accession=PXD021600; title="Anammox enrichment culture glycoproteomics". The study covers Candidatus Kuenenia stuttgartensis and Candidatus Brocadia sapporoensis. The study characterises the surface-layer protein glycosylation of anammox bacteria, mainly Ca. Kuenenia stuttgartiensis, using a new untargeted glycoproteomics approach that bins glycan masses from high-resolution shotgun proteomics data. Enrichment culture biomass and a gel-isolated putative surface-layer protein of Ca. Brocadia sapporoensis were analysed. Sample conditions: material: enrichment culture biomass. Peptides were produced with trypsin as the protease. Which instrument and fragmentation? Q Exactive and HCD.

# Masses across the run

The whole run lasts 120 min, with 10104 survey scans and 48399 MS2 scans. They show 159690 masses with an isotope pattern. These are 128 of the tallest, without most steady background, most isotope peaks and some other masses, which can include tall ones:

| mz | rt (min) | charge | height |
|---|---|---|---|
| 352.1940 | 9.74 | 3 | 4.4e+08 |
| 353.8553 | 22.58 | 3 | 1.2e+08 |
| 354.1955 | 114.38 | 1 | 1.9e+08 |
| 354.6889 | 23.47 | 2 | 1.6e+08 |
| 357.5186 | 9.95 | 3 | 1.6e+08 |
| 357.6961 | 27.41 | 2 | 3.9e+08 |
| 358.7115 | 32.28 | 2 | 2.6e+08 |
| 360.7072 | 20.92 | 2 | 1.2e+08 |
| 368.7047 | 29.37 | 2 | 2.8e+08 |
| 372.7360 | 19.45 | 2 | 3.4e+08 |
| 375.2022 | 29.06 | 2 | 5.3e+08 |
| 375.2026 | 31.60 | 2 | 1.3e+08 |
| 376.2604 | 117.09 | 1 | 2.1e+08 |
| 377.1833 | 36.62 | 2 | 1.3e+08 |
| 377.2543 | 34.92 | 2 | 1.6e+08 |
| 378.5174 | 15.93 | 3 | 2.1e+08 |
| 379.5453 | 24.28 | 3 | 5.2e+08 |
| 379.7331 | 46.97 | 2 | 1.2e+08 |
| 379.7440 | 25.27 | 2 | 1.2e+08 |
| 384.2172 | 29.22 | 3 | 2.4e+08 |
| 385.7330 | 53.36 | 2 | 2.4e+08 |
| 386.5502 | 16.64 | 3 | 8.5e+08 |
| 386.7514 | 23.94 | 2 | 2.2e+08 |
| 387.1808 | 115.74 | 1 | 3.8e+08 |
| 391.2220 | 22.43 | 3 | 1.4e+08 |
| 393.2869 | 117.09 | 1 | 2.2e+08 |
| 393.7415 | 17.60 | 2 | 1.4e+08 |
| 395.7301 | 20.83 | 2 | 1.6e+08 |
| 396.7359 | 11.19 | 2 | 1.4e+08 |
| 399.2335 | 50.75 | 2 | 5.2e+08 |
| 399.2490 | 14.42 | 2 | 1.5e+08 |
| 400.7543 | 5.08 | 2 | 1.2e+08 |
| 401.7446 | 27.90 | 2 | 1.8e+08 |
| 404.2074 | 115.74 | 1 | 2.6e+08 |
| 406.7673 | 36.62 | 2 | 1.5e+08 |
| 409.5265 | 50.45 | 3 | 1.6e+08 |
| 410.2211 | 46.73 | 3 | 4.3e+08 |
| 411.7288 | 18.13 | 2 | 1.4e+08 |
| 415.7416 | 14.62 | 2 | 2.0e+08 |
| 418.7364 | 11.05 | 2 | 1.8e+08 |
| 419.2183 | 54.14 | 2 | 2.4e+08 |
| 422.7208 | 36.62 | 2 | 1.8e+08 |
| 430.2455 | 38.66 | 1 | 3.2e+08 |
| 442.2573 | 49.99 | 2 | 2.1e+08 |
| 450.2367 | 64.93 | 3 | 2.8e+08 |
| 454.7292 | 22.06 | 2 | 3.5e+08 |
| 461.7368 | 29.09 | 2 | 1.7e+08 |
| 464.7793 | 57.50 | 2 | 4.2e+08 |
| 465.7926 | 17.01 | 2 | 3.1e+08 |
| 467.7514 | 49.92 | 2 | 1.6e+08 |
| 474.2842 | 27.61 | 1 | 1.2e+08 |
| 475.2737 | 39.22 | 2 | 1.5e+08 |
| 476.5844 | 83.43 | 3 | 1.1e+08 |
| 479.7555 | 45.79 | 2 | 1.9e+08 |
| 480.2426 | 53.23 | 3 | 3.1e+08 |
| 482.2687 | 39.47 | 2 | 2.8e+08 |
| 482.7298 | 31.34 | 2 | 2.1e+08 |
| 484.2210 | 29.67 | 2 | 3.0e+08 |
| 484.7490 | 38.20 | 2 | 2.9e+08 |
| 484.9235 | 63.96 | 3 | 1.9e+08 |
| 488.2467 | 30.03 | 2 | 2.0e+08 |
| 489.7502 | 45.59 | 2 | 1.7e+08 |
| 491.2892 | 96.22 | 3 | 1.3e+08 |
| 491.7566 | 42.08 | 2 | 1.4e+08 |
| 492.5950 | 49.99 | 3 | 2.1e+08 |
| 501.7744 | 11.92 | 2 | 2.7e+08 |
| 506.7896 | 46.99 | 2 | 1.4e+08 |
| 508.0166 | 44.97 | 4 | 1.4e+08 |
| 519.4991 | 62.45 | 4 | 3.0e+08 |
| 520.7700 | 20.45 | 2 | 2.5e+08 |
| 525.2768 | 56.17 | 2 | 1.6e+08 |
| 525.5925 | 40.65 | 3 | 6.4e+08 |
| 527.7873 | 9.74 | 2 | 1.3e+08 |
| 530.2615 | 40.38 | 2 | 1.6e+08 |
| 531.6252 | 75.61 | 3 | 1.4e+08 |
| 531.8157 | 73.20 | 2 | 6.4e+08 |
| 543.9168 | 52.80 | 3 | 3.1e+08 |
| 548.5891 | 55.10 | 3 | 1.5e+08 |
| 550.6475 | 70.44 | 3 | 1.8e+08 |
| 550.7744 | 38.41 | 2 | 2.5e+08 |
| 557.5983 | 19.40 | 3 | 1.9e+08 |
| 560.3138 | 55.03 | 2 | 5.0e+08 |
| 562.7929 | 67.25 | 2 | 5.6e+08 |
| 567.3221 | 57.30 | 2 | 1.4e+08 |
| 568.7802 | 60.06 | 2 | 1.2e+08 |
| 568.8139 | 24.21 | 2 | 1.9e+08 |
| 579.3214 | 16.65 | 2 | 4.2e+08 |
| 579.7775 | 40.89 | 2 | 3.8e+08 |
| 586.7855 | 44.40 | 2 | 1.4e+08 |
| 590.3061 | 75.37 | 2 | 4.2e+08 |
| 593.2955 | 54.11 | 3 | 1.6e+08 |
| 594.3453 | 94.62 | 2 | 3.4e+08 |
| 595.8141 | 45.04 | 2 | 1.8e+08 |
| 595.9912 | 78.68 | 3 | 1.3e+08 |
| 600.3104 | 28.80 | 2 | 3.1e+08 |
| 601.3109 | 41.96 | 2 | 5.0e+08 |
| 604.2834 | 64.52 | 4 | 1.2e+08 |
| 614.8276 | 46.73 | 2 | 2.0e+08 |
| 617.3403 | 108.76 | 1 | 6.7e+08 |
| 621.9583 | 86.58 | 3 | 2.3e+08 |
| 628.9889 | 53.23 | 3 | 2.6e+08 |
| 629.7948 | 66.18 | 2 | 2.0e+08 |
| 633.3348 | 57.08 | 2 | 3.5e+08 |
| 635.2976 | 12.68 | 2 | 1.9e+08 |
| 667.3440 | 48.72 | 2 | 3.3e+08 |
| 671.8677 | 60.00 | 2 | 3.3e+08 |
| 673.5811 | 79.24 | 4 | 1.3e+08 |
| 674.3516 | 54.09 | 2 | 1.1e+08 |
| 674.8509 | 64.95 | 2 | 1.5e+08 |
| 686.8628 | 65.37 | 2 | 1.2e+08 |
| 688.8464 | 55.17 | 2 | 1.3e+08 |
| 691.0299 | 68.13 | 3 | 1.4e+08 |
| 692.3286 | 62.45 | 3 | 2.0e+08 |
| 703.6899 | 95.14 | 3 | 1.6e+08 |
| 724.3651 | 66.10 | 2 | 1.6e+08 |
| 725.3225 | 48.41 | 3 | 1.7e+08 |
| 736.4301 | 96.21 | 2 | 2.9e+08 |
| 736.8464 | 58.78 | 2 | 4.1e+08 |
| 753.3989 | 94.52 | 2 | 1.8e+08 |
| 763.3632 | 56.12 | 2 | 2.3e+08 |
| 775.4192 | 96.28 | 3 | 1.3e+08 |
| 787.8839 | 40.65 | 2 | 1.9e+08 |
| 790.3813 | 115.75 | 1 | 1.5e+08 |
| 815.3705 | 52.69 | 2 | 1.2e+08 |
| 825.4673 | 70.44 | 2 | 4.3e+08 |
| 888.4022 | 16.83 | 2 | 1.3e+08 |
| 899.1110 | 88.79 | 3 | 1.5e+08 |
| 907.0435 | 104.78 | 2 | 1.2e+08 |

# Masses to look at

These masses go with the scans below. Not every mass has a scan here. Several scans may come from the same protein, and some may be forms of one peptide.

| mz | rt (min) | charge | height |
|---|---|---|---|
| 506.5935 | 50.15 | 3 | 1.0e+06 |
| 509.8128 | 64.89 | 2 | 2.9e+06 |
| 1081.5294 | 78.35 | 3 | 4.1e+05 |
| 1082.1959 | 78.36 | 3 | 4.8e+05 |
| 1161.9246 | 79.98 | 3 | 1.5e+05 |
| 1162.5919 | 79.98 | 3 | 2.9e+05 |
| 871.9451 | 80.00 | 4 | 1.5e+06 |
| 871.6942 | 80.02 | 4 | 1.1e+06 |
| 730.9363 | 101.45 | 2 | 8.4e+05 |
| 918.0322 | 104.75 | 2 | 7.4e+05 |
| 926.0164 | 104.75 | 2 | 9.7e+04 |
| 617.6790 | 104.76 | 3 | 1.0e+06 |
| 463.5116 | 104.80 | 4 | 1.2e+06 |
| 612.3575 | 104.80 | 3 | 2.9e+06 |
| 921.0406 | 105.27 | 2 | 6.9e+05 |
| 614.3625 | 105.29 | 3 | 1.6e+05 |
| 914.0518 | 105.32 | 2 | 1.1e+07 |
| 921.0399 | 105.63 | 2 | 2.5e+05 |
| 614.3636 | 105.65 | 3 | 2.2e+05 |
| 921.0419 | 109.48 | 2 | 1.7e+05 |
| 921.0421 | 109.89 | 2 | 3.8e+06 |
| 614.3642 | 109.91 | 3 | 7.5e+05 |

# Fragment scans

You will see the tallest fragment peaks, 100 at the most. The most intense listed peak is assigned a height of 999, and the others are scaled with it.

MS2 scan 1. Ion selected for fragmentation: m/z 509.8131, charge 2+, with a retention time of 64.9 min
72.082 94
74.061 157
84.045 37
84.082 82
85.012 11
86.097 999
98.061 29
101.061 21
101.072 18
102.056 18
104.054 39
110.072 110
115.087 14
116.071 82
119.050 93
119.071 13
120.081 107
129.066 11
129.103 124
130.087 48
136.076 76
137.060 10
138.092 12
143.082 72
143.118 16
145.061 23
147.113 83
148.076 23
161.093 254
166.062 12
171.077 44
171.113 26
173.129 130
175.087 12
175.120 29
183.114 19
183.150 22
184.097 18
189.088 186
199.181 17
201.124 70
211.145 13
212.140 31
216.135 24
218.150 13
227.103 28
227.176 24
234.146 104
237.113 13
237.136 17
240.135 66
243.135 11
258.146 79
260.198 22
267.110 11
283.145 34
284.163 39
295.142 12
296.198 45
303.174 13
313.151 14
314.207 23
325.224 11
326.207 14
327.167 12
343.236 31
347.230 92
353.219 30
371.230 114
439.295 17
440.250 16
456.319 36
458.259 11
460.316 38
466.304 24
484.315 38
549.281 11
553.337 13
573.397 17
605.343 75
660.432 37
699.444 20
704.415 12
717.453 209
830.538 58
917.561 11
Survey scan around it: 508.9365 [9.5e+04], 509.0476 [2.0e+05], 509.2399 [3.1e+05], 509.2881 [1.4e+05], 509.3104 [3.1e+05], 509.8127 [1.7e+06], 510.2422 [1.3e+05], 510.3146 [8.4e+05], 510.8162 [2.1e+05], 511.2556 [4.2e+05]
Interpretation: TSIGSLLLSK
Estimated confidence: 0.99
From: S-layer protein (KSMBR1_1301, A0A2C9CDZ7, Kuenenia stuttgartiensis)
Ion assignments: y1 (147.113), y2 (234.146), y3 (347.230), y4 (460.316), y5 (573.397), y6 (660.432), y7 (717.453), y8 (830.538), b2 (189.088), y1-H2O (129.103), y1-NH3 (130.087), y2-H2O (216.135), y7-H2O (699.444), b2-H2O (171.077), b3-H2O (284.163), a1 (74.061), a2 (161.093), int IG-CO (143.118), int GS (145.061), int IG (171.113), int SI-CO (173.129), int SI-H2O (183.114), int LL-CO (199.181), int SI (201.124), int LL (227.176), int SIG-H2O (240.135), int SIG (258.146), int SLL-H2O (296.198), int SLL (314.207), int IGSL (371.230), Imm-K-NH3 (84.082), Imm-L/I (86.097)

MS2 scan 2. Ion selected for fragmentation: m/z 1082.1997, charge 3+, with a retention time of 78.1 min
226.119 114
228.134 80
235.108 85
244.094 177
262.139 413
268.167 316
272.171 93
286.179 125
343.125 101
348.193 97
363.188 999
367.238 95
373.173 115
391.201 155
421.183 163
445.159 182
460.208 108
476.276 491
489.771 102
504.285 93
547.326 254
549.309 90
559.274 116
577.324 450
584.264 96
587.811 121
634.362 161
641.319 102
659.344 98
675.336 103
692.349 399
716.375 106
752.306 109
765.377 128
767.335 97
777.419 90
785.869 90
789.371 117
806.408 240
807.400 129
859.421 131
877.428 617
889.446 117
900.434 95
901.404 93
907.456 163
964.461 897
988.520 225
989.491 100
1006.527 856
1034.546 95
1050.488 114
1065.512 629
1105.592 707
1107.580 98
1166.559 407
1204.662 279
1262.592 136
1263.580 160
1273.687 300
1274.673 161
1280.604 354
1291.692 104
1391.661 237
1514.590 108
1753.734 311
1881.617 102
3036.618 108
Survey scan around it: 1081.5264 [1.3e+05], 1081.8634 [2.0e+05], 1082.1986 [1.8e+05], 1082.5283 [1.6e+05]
Interpretation: AKAYLSGDTVVVSVVDDDQNTTSGQDTLTDK at M+2
Estimated confidence: 0.99
From: S-layer protein (KSMBR1_1301, A0A2C9CDZ7, Kuenenia stuttgartiensis)
Ion assignments: y2 (262.139), y3 (363.188), y4 (476.276), y5 (577.324), y6 (692.349), y8 (877.428), y9 (964.461), y10 (1065.512), y11 (1166.559), y12 (1280.604), y16 (1753.734), b5 (547.326), b6 (634.362), b8 (806.408), b9 (907.456), b10 (1006.527), b11 (1105.592), b12 (1204.662), b13 (1291.692), y8-H2O (859.421), y12-H2O (1262.592), y12-NH3 (1263.580), b9-H2O (889.446), b10-H2O (988.520), b10-NH3 (989.491), b13-H2O (1273.687), b13-NH3 (1274.673), int AY (235.108), int DQ (244.094), int VVS-H2O (268.167), int VVS (286.179), int AYL (348.193), int LSGD (373.173), int VDDD (445.159)

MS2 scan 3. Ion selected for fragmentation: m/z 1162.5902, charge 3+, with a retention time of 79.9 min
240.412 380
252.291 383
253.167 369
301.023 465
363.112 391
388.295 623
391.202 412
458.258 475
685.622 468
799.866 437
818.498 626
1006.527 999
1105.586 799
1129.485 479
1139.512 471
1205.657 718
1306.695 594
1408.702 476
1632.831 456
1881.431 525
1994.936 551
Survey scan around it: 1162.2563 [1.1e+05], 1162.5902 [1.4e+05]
Interpretation: AKAYLSGDTVVVSVVDDDQNTTSGQDTLTDKLK at M+2
Estimated confidence: 0.60
From: S-layer protein (KSMBR1_1301, A0A2C9CDZ7, Kuenenia stuttgartiensis), if the peptide is right
Ion assignments: y3 (388.295), y7 (818.498), y11 (1205.657), y12 (1306.695), y18 (1994.936), b10 (1006.527), b11 (1105.586), y8-H2O++ (458.258), y15-NH3 (1632.831), b3-H2O (253.167)

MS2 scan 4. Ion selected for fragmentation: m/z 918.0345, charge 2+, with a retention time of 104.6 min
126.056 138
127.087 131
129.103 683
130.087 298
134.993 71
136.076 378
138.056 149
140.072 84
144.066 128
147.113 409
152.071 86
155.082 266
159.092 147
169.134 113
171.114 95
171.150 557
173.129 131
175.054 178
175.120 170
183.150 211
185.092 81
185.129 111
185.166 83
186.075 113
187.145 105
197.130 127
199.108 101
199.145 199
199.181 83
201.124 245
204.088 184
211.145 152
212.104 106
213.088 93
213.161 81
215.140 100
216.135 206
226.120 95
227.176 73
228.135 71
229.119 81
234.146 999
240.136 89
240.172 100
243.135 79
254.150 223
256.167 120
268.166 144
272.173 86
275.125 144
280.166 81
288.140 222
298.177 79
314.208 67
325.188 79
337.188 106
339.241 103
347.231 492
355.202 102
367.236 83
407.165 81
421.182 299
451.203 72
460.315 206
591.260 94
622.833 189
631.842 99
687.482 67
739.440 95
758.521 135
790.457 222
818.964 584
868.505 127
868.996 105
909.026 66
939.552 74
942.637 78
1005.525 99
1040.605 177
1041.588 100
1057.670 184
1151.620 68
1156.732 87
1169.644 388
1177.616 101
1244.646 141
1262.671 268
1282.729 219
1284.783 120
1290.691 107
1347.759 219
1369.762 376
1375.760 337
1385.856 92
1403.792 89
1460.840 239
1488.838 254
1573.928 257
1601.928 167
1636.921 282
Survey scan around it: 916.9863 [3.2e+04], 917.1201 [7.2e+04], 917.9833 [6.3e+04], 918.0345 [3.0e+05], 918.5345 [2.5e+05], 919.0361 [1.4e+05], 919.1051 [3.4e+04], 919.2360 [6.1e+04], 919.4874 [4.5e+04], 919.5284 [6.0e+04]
Interpretation: no peptide assigned

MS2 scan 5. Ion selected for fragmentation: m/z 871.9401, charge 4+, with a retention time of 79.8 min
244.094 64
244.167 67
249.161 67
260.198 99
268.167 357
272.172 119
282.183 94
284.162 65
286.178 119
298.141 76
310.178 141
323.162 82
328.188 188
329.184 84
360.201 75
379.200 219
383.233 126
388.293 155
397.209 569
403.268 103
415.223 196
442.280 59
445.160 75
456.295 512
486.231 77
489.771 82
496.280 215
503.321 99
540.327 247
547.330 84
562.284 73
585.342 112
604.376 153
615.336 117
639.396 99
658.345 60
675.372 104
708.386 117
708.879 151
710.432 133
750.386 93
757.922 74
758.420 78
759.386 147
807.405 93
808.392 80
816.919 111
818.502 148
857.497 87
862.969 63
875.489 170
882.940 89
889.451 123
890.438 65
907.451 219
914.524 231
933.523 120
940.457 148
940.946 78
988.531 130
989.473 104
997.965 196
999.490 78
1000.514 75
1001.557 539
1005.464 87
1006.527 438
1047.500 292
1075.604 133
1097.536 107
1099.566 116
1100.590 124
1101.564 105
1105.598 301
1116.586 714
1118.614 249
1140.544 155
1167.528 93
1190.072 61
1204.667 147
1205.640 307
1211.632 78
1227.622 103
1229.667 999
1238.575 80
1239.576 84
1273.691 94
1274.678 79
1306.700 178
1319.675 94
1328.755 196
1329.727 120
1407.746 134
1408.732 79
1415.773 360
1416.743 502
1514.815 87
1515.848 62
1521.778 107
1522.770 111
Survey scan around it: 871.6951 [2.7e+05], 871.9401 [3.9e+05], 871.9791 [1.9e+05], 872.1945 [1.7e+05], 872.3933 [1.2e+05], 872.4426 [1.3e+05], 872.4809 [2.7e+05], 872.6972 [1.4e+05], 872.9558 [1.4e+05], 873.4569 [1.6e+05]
Interpretation: AKAYLSGDTVVVSVVDDDQNTTSGQDTLTDKLK at M+1
Estimated confidence: 0.99
From: S-layer protein (KSMBR1_1301, A0A2C9CDZ7, Kuenenia stuttgartiensis)
Ion assignments: y2 (260.198), y3 (388.293), y4 (503.321), y5 (604.376), y7 (818.502), y8 (933.523), y10 (1118.614), y11 (1205.640), y12 (1306.700), y13 (1407.746), y14 (1521.778), y16++ (882.940), y17++ (940.457), y18++ (997.965), y19++ (1047.500), y21++ (1140.544), y22++ (1190.072), b5 (547.330), b9 (907.451), b10 (1006.527), b11 (1105.598), b12 (1204.667), y10-H2O (1100.590), y10-NH3 (1101.564), y15-NH3++ (816.919), y18-NH3++ (989.473), b9-H2O (889.451), b9-NH3 (890.438), b10-H2O (988.531), b13-H2O (1273.691), b13-NH3 (1274.678), int VVS-H2O (268.167), int VVS (286.178), int DTVV (415.223), int VDDD (445.160), y14 isotope (1522.770)

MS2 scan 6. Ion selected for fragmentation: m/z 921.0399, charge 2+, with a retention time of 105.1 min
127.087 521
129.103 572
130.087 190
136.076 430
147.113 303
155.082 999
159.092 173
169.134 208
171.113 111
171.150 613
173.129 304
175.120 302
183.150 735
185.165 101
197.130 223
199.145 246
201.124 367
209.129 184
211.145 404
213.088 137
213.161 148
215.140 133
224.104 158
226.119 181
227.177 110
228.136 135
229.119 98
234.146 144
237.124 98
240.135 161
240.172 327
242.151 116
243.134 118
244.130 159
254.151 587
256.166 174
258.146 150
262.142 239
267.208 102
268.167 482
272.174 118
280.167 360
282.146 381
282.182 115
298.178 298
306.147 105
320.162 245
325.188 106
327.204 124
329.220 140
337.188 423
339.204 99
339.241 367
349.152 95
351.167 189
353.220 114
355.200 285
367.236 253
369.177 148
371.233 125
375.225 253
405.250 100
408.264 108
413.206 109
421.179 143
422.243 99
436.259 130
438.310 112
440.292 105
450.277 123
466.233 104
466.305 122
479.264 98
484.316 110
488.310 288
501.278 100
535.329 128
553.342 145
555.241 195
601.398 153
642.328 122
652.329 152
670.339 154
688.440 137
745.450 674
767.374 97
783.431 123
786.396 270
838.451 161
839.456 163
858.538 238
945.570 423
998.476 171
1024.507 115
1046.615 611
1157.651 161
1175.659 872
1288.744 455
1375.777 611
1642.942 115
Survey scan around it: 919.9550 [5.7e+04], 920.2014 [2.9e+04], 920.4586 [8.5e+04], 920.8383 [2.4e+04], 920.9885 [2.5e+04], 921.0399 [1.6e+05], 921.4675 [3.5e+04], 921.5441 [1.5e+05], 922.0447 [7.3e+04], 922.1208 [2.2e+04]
Interpretation: VVGPLSIETSIGSLLLS(+27.99)K
Estimated confidence: 0.90
From: S-layer protein (KSMBR1_1301, A0A2C9CDZ7, Kuenenia stuttgartiensis)
Ion assignments: y1 (147.113), y2 (262.142), y3 (375.225), y4 (488.310), y5 (601.398), y7 (745.450), y8 (858.538), y9 (945.570), y10 (1046.615), y11 (1175.659), y12 (1288.744), y13 (1375.777), y16 (1642.942), b2 (199.145), b3 (256.166), b4 (353.220), b5 (466.305), b6 (553.342), y1-H2O (129.103), y1-NH3 (130.087), y2-H2O (244.130), y11-H2O (1157.651), b6-H2O (535.329), a2 (171.150), a5 (438.310), int SIG-H2O (240.135), int VGP (254.151), int SIG (258.146), int GPL (268.167), int PLS-H2O (280.167), int PLS (298.178), int GPLS (355.200), int VGPL (367.236), int IGSL (371.233)

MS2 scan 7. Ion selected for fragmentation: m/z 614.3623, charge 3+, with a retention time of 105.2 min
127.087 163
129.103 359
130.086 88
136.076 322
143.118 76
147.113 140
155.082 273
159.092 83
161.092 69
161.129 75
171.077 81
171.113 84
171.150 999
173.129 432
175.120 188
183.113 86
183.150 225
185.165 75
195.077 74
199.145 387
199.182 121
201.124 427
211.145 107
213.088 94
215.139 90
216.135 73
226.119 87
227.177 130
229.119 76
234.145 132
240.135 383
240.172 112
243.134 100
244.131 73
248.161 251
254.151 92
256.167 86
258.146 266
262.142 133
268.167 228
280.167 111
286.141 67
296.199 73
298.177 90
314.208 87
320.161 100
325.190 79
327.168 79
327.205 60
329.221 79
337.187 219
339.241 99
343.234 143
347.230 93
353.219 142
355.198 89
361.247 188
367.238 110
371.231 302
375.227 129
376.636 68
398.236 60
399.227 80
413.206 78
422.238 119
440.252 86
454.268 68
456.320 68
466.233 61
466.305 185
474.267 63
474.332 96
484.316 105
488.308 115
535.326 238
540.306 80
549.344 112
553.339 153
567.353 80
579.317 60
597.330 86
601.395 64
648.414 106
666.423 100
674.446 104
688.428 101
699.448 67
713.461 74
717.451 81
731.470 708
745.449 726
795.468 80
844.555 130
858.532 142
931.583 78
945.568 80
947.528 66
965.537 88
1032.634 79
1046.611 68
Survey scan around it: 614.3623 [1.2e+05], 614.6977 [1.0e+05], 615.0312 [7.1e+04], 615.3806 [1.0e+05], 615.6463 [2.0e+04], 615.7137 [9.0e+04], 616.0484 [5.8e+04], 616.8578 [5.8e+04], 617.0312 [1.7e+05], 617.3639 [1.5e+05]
The same neutral mass as scan 6, at another charge and at about the same time. Shared peaks include scan 6's y2, y3, y4, y5, y7, y8, y9 and y10.
Interpretation: VVGPLSIETSIGSLLLS(+27.99)K
Estimated confidence: 0.85
From: S-layer protein (KSMBR1_1301, A0A2C9CDZ7, Kuenenia stuttgartiensis)
Ion assignments: y1 (147.113), y2 (262.142), y3 (375.227), y4 (488.308), y5 (601.395), y6 (688.428), y7 (745.449), y8 (858.532), y9 (945.568), y10 (1046.611), b2 (199.145), b3 (256.167), b4 (353.219), b5 (466.305), b6 (553.339), b7 (666.423), b8 (795.468), y1-H2O (129.103), y1-NH3 (130.086), y2-H2O (244.131), b6-H2O (535.326), b7-H2O (648.414), b10-H2O (965.537), a2 (171.150), int SIG-H2O (240.135), int VGP (254.151), int SIG (258.146), int GPL (268.167), int PLS-H2O (280.167), int LSI-H2O (296.199), int PLS (298.177), int LSI (314.208), int GPLS (355.198), int VGPL (367.238), int IGSL (371.231), int PLSIE (540.306)

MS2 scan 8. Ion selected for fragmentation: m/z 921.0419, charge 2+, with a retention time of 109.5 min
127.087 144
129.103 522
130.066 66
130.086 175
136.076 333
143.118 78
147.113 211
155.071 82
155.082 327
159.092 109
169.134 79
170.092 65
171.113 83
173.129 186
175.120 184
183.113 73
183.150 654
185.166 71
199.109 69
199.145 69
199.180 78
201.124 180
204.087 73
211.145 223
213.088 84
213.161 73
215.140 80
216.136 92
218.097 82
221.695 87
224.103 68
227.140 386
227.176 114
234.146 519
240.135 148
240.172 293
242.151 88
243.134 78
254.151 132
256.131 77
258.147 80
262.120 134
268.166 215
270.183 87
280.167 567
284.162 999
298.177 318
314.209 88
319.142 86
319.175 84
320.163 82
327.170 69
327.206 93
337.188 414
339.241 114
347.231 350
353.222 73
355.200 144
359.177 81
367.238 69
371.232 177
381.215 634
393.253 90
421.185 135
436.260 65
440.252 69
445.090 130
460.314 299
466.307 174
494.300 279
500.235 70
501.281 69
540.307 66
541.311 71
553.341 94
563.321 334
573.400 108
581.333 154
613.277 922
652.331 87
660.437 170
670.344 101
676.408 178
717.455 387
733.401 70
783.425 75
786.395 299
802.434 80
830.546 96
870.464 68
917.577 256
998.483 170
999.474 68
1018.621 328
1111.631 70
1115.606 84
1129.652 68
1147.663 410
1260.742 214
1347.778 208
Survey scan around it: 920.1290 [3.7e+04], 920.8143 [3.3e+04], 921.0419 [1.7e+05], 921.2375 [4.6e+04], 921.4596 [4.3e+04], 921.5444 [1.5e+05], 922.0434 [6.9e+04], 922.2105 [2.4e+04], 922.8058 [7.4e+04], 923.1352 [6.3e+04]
Compared with scan 1, the neutral mass is about 822.46 Da heavier. Shared peaks include scan 1's y1, y2, y3, y4, y5, y6, y7 and y8.
Interpretation: (+27.99)-VVGPLSIETSIGSLLLSK
Estimated confidence: 0.90
From: S-layer protein (KSMBR1_1301, A0A2C9CDZ7, Kuenenia stuttgartiensis)
Ion assignments: y1 (147.113), y2 (234.146), y3 (347.231), y4 (460.314), y5 (573.400), y6 (660.437), y7 (717.455), y8 (830.546), y9 (917.577), y10 (1018.621), y11 (1147.663), y12 (1260.742), y13 (1347.778), b2 (227.140), b3 (284.162), b4 (381.215), b5 (494.300), b6 (581.333), y1-H2O (129.103), y1-NH3 (130.086), y2-H2O (216.136), y11-H2O (1129.652), b6-H2O (563.321), b7-H2O (676.408), a2 (199.145), a4 (353.222), a5 (466.307), a6 (553.341), int SIG-H2O (240.135), int VGP (254.151), int SIG (258.147), int GPL (268.166), int PLS-H2O (280.167), int PLS (298.177), int LSI (314.209), int GPLS (355.200), int VGPL (367.238), int IGSL (371.232), int PLSIE (540.307)

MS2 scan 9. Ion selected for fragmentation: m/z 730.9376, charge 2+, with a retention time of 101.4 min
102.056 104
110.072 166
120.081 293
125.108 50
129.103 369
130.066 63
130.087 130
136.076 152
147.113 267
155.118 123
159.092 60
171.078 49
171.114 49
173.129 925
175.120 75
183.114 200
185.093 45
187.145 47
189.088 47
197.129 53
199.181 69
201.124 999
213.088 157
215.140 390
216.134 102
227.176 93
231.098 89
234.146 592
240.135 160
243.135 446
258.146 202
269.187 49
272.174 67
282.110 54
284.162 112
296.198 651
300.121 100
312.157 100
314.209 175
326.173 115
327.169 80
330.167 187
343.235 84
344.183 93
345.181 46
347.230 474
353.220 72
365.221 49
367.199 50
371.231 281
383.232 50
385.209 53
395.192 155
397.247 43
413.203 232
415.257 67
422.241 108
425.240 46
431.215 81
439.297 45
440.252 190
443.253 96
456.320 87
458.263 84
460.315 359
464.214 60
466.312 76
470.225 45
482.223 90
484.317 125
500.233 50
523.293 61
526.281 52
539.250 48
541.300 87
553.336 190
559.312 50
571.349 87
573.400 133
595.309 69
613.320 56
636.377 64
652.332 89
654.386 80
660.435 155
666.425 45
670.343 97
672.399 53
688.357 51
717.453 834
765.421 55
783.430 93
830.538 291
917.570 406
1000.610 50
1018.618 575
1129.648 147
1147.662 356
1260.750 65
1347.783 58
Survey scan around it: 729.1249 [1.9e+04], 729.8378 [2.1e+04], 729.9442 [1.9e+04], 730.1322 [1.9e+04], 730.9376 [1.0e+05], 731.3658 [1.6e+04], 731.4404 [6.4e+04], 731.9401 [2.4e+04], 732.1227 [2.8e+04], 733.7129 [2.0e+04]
Relative to scan 1, the neutral mass is about 442.25 Da heavier. Shared peaks include scan 1's y1, y2, y3, y4, y5, y6, y7 and y8.
Interpretation: LSIETSIGSLLLSK
Estimated confidence: 0.99
From: S-layer protein (KSMBR1_1301, A0A2C9CDZ7, Kuenenia stuttgartiensis)
Ion assignments: y1 (147.113), y2 (234.146), y3 (347.230), y4 (460.315), y5 (573.400), y6 (660.435), y7 (717.453), y8 (830.538), y9 (917.570), y10 (1018.618), y11 (1147.662), y12 (1260.750), y13 (1347.783), b2 (201.124), b3 (314.209), b4 (443.253), y1-H2O (129.103), y1-NH3 (130.087), y2-H2O (216.134), y10-H2O (1000.610), y11-H2O (1129.648), b2-H2O (183.114), b3-H2O (296.198), b4-H2O (425.240), b6-H2O (613.320), b8-H2O (783.430), a2 (173.129), a4 (415.257), int TS-H2O (171.078), int IG (171.114), int TS (189.088), int LL-CO (199.181), int ET-H2O (213.088), int IE-CO (215.140), int LL (227.176), int ET (231.098), int SIG-H2O (240.135), int IE (243.135), int SIG (258.146), int SIE-H2O (312.157), int IET-H2O (326.173), int SIE (330.167), int IET (344.183), int SIGS (345.181), int IGSL (371.231), int SIET (431.215), Imm-E (102.056)

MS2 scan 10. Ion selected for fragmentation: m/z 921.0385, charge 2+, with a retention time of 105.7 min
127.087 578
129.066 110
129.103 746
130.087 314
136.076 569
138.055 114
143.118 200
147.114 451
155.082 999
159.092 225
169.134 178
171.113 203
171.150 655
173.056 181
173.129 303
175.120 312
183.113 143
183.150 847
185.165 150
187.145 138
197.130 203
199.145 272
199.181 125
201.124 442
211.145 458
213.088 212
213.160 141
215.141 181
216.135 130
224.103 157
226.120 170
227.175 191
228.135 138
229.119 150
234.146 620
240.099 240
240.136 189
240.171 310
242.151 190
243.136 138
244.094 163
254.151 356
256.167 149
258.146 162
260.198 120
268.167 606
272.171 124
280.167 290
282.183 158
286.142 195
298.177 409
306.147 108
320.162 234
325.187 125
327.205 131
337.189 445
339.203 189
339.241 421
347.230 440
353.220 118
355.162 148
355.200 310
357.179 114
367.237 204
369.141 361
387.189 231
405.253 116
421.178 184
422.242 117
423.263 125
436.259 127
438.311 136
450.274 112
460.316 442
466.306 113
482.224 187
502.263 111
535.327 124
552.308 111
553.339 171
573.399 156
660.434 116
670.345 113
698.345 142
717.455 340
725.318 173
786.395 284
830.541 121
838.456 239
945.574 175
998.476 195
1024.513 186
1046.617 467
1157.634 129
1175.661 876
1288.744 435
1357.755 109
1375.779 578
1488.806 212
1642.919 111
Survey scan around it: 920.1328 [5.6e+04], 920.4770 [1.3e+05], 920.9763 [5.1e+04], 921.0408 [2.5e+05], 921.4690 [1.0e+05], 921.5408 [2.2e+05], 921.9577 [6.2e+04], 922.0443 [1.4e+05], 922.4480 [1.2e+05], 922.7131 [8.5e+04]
The same neutral mass as scan 7, at another charge and at about the same time. A modification may sit on another residue here, which would move the fragments between the two sites. Recurring here: that scan's b2, b3, b4, b5, b6, y1, y9 and y10.
Interpretation: VVGPLSIETS(+27.99)IGSLLLSK
Estimated confidence: 0.85
From: S-layer protein (KSMBR1_1301, A0A2C9CDZ7, Kuenenia stuttgartiensis)
Ion assignments: y1 (147.114), y2 (234.146), y3 (347.230), y4 (460.316), y5 (573.399), y6 (660.434), y7 (717.455), y8 (830.541), y9 (945.574), y10 (1046.617), y11 (1175.661), y12 (1288.744), y13 (1375.779), b2 (199.145), b3 (256.167), b4 (353.220), b5 (466.306), b6 (553.339), y1-H2O (129.103), y1-NH3 (130.087), y2-H2O (216.135), y13-H2O (1357.755), b6-H2O (535.327), a2 (171.150), a5 (438.311), int IGS-H2O (240.136), int VGP (254.151), int IGS (258.146), int GPL (268.167), int PLS-H2O (280.167), int S(+27.99)IG (286.142), int PLS (298.177), int GPLS (355.200), int VGPL (367.237), int TS(+27.99)IG (387.189)

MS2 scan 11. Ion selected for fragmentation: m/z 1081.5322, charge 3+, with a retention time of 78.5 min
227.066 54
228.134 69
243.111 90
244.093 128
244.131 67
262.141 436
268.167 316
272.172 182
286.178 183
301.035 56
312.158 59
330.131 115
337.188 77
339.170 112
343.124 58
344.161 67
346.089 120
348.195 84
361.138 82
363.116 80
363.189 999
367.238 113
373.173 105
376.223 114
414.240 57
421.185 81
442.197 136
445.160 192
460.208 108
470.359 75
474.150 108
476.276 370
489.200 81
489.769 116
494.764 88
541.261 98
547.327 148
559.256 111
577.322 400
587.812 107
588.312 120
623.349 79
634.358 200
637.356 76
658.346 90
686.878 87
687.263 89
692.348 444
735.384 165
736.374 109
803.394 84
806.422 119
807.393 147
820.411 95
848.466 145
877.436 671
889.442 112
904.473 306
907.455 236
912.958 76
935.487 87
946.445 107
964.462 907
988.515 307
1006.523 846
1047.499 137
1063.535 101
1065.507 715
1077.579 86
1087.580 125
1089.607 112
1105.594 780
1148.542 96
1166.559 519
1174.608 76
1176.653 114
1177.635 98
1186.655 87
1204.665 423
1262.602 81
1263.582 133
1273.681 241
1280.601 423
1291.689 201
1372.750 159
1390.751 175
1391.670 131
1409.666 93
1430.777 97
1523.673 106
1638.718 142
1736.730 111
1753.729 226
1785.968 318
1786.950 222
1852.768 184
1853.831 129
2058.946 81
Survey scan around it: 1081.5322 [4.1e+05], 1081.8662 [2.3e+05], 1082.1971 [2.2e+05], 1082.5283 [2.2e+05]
Interpretation: AKAYLSGDTVVVSVVDDDQNTTSGQDTLTDK
Estimated confidence: 0.99
From: S-layer protein (KSMBR1_1301, A0A2C9CDZ7, Kuenenia stuttgartiensis)
Ion assignments: y2 (262.141), y3 (363.189), y4 (476.276), y5 (577.322), y6 (692.348), y7 (820.411), y8 (877.436), y9 (964.462), y10 (1065.507), y11 (1166.559), y12 (1280.601), y14 (1523.673), y15 (1638.718), y16 (1753.729), b5 (547.327), b6 (634.358), b9 (907.455), b10 (1006.523), b11 (1105.594), b12 (1204.665), b13 (1291.689), b14 (1390.751), y2-H2O (244.131), y9-H2O (946.445), y10-H2O (1047.499), y11-H2O (1148.542), y12-H2O (1262.602), y12-NH3 (1263.582), y16-NH3 (1736.730), b7-H2O++ (337.188), b9-H2O (889.442), b10-H2O (988.515), b10-H2O++ (494.764), b11-H2O (1087.580), b12-H2O (1186.655), b13-H2O (1273.681), b14-H2O (1372.750), b14-H2O++ (686.878), int QN (243.111), int DQ (244.093), int VVS-H2O (268.167), int VVS (286.178), int VDD (330.131), int DDD (346.089), int AYL (348.195), int SGDT (361.138), int LSGD (373.173), int VDDD (445.160), int DDDQ (474.150)

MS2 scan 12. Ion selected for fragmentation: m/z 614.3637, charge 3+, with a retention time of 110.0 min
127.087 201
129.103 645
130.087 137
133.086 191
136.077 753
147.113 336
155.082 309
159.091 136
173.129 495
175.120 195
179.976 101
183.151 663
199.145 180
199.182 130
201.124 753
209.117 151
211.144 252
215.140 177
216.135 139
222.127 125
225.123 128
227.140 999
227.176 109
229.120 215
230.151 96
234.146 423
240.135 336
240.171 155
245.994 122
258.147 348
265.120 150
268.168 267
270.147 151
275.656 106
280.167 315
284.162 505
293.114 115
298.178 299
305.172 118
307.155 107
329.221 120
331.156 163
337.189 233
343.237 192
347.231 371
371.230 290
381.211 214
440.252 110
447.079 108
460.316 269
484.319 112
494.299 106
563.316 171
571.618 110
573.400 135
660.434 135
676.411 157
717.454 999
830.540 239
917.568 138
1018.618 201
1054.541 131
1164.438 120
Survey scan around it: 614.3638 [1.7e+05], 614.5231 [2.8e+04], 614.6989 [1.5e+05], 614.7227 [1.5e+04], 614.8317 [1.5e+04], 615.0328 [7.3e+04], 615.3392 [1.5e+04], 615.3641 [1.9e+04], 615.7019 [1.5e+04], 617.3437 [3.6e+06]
Same neutral mass as scan 8, in a different charge state. Recurring here: that scan's y3, y4, y5, y6, y7, y8, y9 and y10.
Interpretation: (+27.99)-VVGPLSIETSIGSLLLSK
Estimated confidence: 0.85
From: S-layer protein (KSMBR1_1301, A0A2C9CDZ7, Kuenenia stuttgartiensis)
Ion assignments: y1 (147.113), y2 (234.146), y3 (347.231), y4 (460.316), y5 (573.400), y6 (660.434), y7 (717.454), y8 (830.540), y9 (917.568), y10 (1018.618), b2 (227.140), b3 (284.162), b4 (381.211), b5 (494.299), y1-H2O (129.103), y1-NH3 (130.087), y2-H2O (216.135), y3-H2O (329.221), b6-H2O (563.316), b7-H2O (676.411), a2 (199.145), int SIG-H2O (240.135), int SIG (258.147), int GPL (268.168), int PLS-H2O (280.167), int PLS (298.178), int IGSL (371.230)

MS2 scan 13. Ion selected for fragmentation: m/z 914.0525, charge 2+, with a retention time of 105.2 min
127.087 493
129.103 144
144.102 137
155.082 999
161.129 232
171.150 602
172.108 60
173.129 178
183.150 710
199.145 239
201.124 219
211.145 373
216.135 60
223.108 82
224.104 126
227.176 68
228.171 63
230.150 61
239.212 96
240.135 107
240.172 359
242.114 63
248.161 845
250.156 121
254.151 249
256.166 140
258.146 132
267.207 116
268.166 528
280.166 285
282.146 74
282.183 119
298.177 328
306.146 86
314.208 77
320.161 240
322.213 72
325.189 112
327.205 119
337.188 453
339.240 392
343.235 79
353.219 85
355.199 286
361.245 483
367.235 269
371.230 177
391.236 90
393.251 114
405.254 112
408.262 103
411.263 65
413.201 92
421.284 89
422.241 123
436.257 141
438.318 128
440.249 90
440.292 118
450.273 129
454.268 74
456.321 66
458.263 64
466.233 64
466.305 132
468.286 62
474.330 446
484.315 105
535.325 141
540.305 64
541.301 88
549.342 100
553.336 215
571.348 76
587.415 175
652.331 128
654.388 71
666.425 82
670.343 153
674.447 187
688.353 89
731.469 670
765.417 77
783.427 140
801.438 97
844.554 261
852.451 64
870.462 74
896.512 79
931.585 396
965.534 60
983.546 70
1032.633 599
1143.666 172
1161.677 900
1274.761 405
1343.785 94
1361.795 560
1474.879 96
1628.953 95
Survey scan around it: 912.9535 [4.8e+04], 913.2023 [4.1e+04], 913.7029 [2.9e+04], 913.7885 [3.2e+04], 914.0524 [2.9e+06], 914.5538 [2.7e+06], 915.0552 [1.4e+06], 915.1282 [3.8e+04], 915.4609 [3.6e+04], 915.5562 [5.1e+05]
Interpretation: not identified

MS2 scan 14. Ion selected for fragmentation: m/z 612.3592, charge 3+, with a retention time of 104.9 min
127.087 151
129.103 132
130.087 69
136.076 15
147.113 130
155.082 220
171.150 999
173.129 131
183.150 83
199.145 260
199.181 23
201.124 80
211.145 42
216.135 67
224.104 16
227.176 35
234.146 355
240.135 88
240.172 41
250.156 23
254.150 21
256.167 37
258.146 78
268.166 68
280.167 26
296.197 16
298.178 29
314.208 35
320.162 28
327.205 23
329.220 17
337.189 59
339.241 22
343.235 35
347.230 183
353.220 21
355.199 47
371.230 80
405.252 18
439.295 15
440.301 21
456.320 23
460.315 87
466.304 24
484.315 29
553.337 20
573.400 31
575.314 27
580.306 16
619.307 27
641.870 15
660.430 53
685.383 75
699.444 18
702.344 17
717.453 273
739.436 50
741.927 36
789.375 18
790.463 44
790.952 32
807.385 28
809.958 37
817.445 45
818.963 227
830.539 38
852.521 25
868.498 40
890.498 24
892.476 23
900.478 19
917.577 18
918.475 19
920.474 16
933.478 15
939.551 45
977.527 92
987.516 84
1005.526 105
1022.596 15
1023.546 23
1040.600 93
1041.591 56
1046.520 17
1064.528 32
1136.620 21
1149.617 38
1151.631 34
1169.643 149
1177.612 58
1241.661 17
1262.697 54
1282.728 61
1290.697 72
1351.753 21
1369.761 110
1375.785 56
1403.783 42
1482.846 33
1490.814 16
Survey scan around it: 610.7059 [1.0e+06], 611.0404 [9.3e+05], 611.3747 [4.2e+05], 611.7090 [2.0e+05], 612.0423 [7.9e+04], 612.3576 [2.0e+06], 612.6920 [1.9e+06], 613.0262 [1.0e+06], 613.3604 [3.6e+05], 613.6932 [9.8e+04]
Against scan 10, the neutral mass is about 6.01 Da lighter. Shared peaks include scan 10's y1, y2, y3, y4, y5, y6, y7 and y8. Moved by the same mass: scan 10's y11 to 1169.643, y12 to 1282.728, y13 to 1369.761.
Interpretation: VVGPLSIETSIGSLLLSK + a sodium ion in place of a proton (+21.982 Da) (site open)
Estimated confidence: 0.90
From: S-layer protein (KSMBR1_1301, A0A2C9CDZ7, Kuenenia stuttgartiensis)
Ion assignments: y1 (147.113), y2 (234.146), y3 (347.230), y4 (460.315), y5 (573.400), y6 (660.430), y7 (717.453), y8 (830.539), y9 (917.577), y11 (1169.643), y12 (1282.728), y12++ (641.870), y13 (1369.761), y13++ (685.383), y14 (1482.846), y14++ (741.927), y16++ (818.963), y17++ (868.498), b2 (199.145), b3 (256.167), b4 (353.220), b5 (466.304), b6 (553.337), b8 (817.445), b10 (1005.526), y1-H2O (129.103), y1-NH3 (130.087), y2-H2O (216.135), y3-H2O (329.220), y7-H2O (699.444), y11-H2O (1151.631), y13-H2O (1351.753), y16-H2O++ (809.958), b9-H2O (900.478), b10-H2O (987.516), a2 (171.150), a10 (977.527), int GP-CO (127.087), int GP (155.082), int LS-CO (173.129), int PL-CO (183.150), int LL-CO (199.181), int LS (201.124), int PL (211.145), int LL (227.176), int SIG-H2O (240.135), int VGP (254.150), int SIG (258.146), int GPL (268.166), int PLS-H2O (280.167), int LSI-H2O (296.197), int PLS (298.178), int LSI (314.208), int GPLS (355.199), int IGSL (371.230)

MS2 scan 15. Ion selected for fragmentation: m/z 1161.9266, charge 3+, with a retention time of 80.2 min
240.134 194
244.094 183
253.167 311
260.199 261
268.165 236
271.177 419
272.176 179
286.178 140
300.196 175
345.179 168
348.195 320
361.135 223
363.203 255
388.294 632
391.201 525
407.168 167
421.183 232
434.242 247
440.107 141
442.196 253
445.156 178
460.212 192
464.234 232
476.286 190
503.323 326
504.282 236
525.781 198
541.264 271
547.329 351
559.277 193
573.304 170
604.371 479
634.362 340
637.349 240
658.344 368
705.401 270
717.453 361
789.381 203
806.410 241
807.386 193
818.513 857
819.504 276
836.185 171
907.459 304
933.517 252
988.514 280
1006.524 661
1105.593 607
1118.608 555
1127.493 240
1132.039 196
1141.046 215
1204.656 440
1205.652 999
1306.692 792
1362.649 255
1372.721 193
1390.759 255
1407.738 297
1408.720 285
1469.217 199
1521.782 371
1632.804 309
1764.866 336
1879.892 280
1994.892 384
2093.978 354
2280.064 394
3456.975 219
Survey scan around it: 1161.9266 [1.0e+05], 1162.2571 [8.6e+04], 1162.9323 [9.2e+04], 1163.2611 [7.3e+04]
Against scan 11, the neutral mass is about 241.18 Da heavier. Shared peaks include scan 11's b5, b6, b9, b10, b11, b12 and b14. Moved by the same mass: scan 11's y2 to 503.323 (y4 here), y3 to 604.371 (y5 here), y4 to 717.453 (y6 here), y5 to 818.513 (y7 here), y6 to 933.517 (y8 here).
Interpretation: AKAYLSGDTVVVSVVDDDQNTTSGQDTLTDKLK
Estimated confidence: 0.99
From: S-layer protein (KSMBR1_1301, A0A2C9CDZ7, Kuenenia stuttgartiensis)
Ion assignments: y2 (260.199), y3 (388.294), y4 (503.323), y5 (604.371), y6 (717.453), y7 (818.513), y8 (933.517), y10 (1118.608), y11 (1205.652), y12 (1306.692), y13 (1407.738), y14 (1521.782), y16 (1764.866), y17 (1879.892), y18 (1994.892), y19 (2093.978), y21 (2280.064), y28++ (1469.217), b3 (271.177), b4 (434.242), b5 (547.329), b6 (634.362), b8 (806.410), b9 (907.459), b10 (1006.524), b11 (1105.593), b12 (1204.656), b14 (1390.759), y15-NH3 (1632.804), y21-NH3++ (1132.039), b3-H2O (253.167), b8-NH3 (789.381), b10-H2O (988.514), b13-H2O++ (637.349), int DQ (244.094), int VVS-H2O (268.165), int VVS (286.178), int TVV (300.196), int TDK (345.179), int AYL (348.195), int SGDT (361.135), int KAY (363.203), int VDDD (445.156), int KAYL (476.286)

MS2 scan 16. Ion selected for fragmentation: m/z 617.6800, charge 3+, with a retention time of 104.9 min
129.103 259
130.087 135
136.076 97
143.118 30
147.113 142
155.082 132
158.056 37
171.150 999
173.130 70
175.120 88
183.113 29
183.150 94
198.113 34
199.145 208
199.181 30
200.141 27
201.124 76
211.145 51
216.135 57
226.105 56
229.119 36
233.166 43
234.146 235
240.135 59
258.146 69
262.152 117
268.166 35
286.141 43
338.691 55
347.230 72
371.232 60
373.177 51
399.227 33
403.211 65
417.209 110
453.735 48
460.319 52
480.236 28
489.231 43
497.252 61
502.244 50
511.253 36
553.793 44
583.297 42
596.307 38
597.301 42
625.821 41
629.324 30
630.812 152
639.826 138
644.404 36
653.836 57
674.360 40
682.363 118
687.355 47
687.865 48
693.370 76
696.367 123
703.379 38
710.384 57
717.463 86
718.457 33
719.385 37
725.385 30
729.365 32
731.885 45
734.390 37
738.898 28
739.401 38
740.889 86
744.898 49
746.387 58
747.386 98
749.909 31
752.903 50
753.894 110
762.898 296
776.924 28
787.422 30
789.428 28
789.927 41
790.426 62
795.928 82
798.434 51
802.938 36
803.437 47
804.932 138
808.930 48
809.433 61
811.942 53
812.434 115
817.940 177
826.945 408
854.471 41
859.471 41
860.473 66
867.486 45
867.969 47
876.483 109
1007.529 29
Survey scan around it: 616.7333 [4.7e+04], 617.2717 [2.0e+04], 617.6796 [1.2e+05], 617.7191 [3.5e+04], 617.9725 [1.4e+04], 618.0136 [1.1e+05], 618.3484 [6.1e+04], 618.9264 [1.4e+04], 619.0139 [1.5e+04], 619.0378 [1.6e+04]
Compared with scan 12, this peptide measures about 9.95 Da heavier. The peaks in common include that scan's y1, y2, y3, y4 and y7.
Interpretation: VVGPLSIETSIGSLLLSK with a calcium ion in place of two protons (+37.947 Da); the site is not settled
Estimated confidence: 0.90
From: S-layer protein (KSMBR1_1301, A0A2C9CDZ7, Kuenenia stuttgartiensis)
Ion assignments: y1 (147.113), y2 (234.146), y3 (347.230), y4 (460.319), y7 (717.463), y13++ (693.370), y14++ (749.909), y15++ (798.434), y16++ (826.945), y17++ (876.483), b2 (199.145), y1-H2O (129.103), y1-NH3 (130.087), y2-H2O (216.135), y15-H2O++ (789.428), y15-NH3++ (789.927), y16-H2O++ (817.940), y17-H2O++ (867.486), y17-NH3++ (867.969), a2 (171.150), int SIG-H2O (240.135), int SIG (258.146), int GPL (268.166), int IGSL (371.232), y15-NH3++ isotope (790.426)

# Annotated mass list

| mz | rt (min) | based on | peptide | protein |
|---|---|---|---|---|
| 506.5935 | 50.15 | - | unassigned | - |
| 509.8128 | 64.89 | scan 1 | TSIGSLLLSK | S-layer protein (A0A2C9CDZ7) |
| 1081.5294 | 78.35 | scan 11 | AKAYLSGDTVVVSVVDDDQNTTSGQDTLTDK | S-layer protein (A0A2C9CDZ7) |
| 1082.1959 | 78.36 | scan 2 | AKAYLSGDTVVVSVVDDDQNTTSGQDTLTDK at M+2 | S-layer protein (A0A2C9CDZ7) |
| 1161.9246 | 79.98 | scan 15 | AKAYLSGDTVVVSVVDDDQNTTSGQDTLTDKLK | S-layer protein (A0A2C9CDZ7) |
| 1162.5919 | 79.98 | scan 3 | AKAYLSGDTVVVSVVDDDQNTTSGQDTLTDKLK at M+2 (uncertain) | S-layer protein (A0A2C9CDZ7), if the peptide is right |
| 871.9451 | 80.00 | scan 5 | AKAYLSGDTVVVSVVDDDQNTTSGQDTLTDKLK at M+1 | S-layer protein (A0A2C9CDZ7) |
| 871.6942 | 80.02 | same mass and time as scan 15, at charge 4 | AKAYLSGDTVVVSVVDDDQNTTSGQDTLTDKLK | S-layer protein (A0A2C9CDZ7) |
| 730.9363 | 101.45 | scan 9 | LSIETSIGSLLLSK | S-layer protein (A0A2C9CDZ7) |
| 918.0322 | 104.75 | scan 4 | unassigned | - |
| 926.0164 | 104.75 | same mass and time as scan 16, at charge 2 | VVGPLSIETSIGSLLLSK with a calcium ion in place of two protons (+37.947 Da); the site is not settled | S-layer protein (A0A2C9CDZ7) |
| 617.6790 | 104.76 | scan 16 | VVGPLSIETSIGSLLLSK, carrying a calcium ion in place of two protons (+37.947 Da) at an undetermined site | S-layer protein (A0A2C9CDZ7) |
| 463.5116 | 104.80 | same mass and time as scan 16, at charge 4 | VVGPLSIETSIGSLLLSK with a calcium ion in place of two protons (+37.947 Da) (unlocalised) | S-layer protein (A0A2C9CDZ7) |
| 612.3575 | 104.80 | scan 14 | VVGPLSIETSIGSLLLSK and a sodium ion in place of a proton (+21.982 Da), position not fixed by the fragments | S-layer protein (A0A2C9CDZ7) |
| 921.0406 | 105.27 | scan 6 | VVGPLSIETSIGSLLLS(+27.99)K | S-layer protein (A0A2C9CDZ7) |
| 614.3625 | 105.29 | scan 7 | VVGPLSIETSIGSLLLS(+27.99)K | S-layer protein (A0A2C9CDZ7) |
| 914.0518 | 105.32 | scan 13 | unassigned | - |
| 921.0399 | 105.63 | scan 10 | VVGPLSIETS(+27.99)IGSLLLSK | S-layer protein (A0A2C9CDZ7) |
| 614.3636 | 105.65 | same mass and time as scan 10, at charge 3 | VVGPLSIETS(+27.99)IGSLLLSK | S-layer protein (A0A2C9CDZ7) |
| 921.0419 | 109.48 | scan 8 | (+27.99)-VVGPLSIETSIGSLLLSK | S-layer protein (A0A2C9CDZ7) |
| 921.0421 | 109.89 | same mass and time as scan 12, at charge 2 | (+27.99)-VVGPLSIETSIGSLLLSK | S-layer protein (A0A2C9CDZ7) |
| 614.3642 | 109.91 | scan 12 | (+27.99)-VVGPLSIETSIGSLLLSK | S-layer protein (A0A2C9CDZ7) |

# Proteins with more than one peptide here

- Scans 1, 2, 5, 6, 7, 8, 9, 10, 11, 12, 14, 15 and 16: 5 peptides of S-layer protein (KSMBR1_1301, A0A2C9CDZ7, Kuenenia stuttgartiensis). These scans cover residues 1032-1082 of its 1591 residues. Scan 3 may belong here too.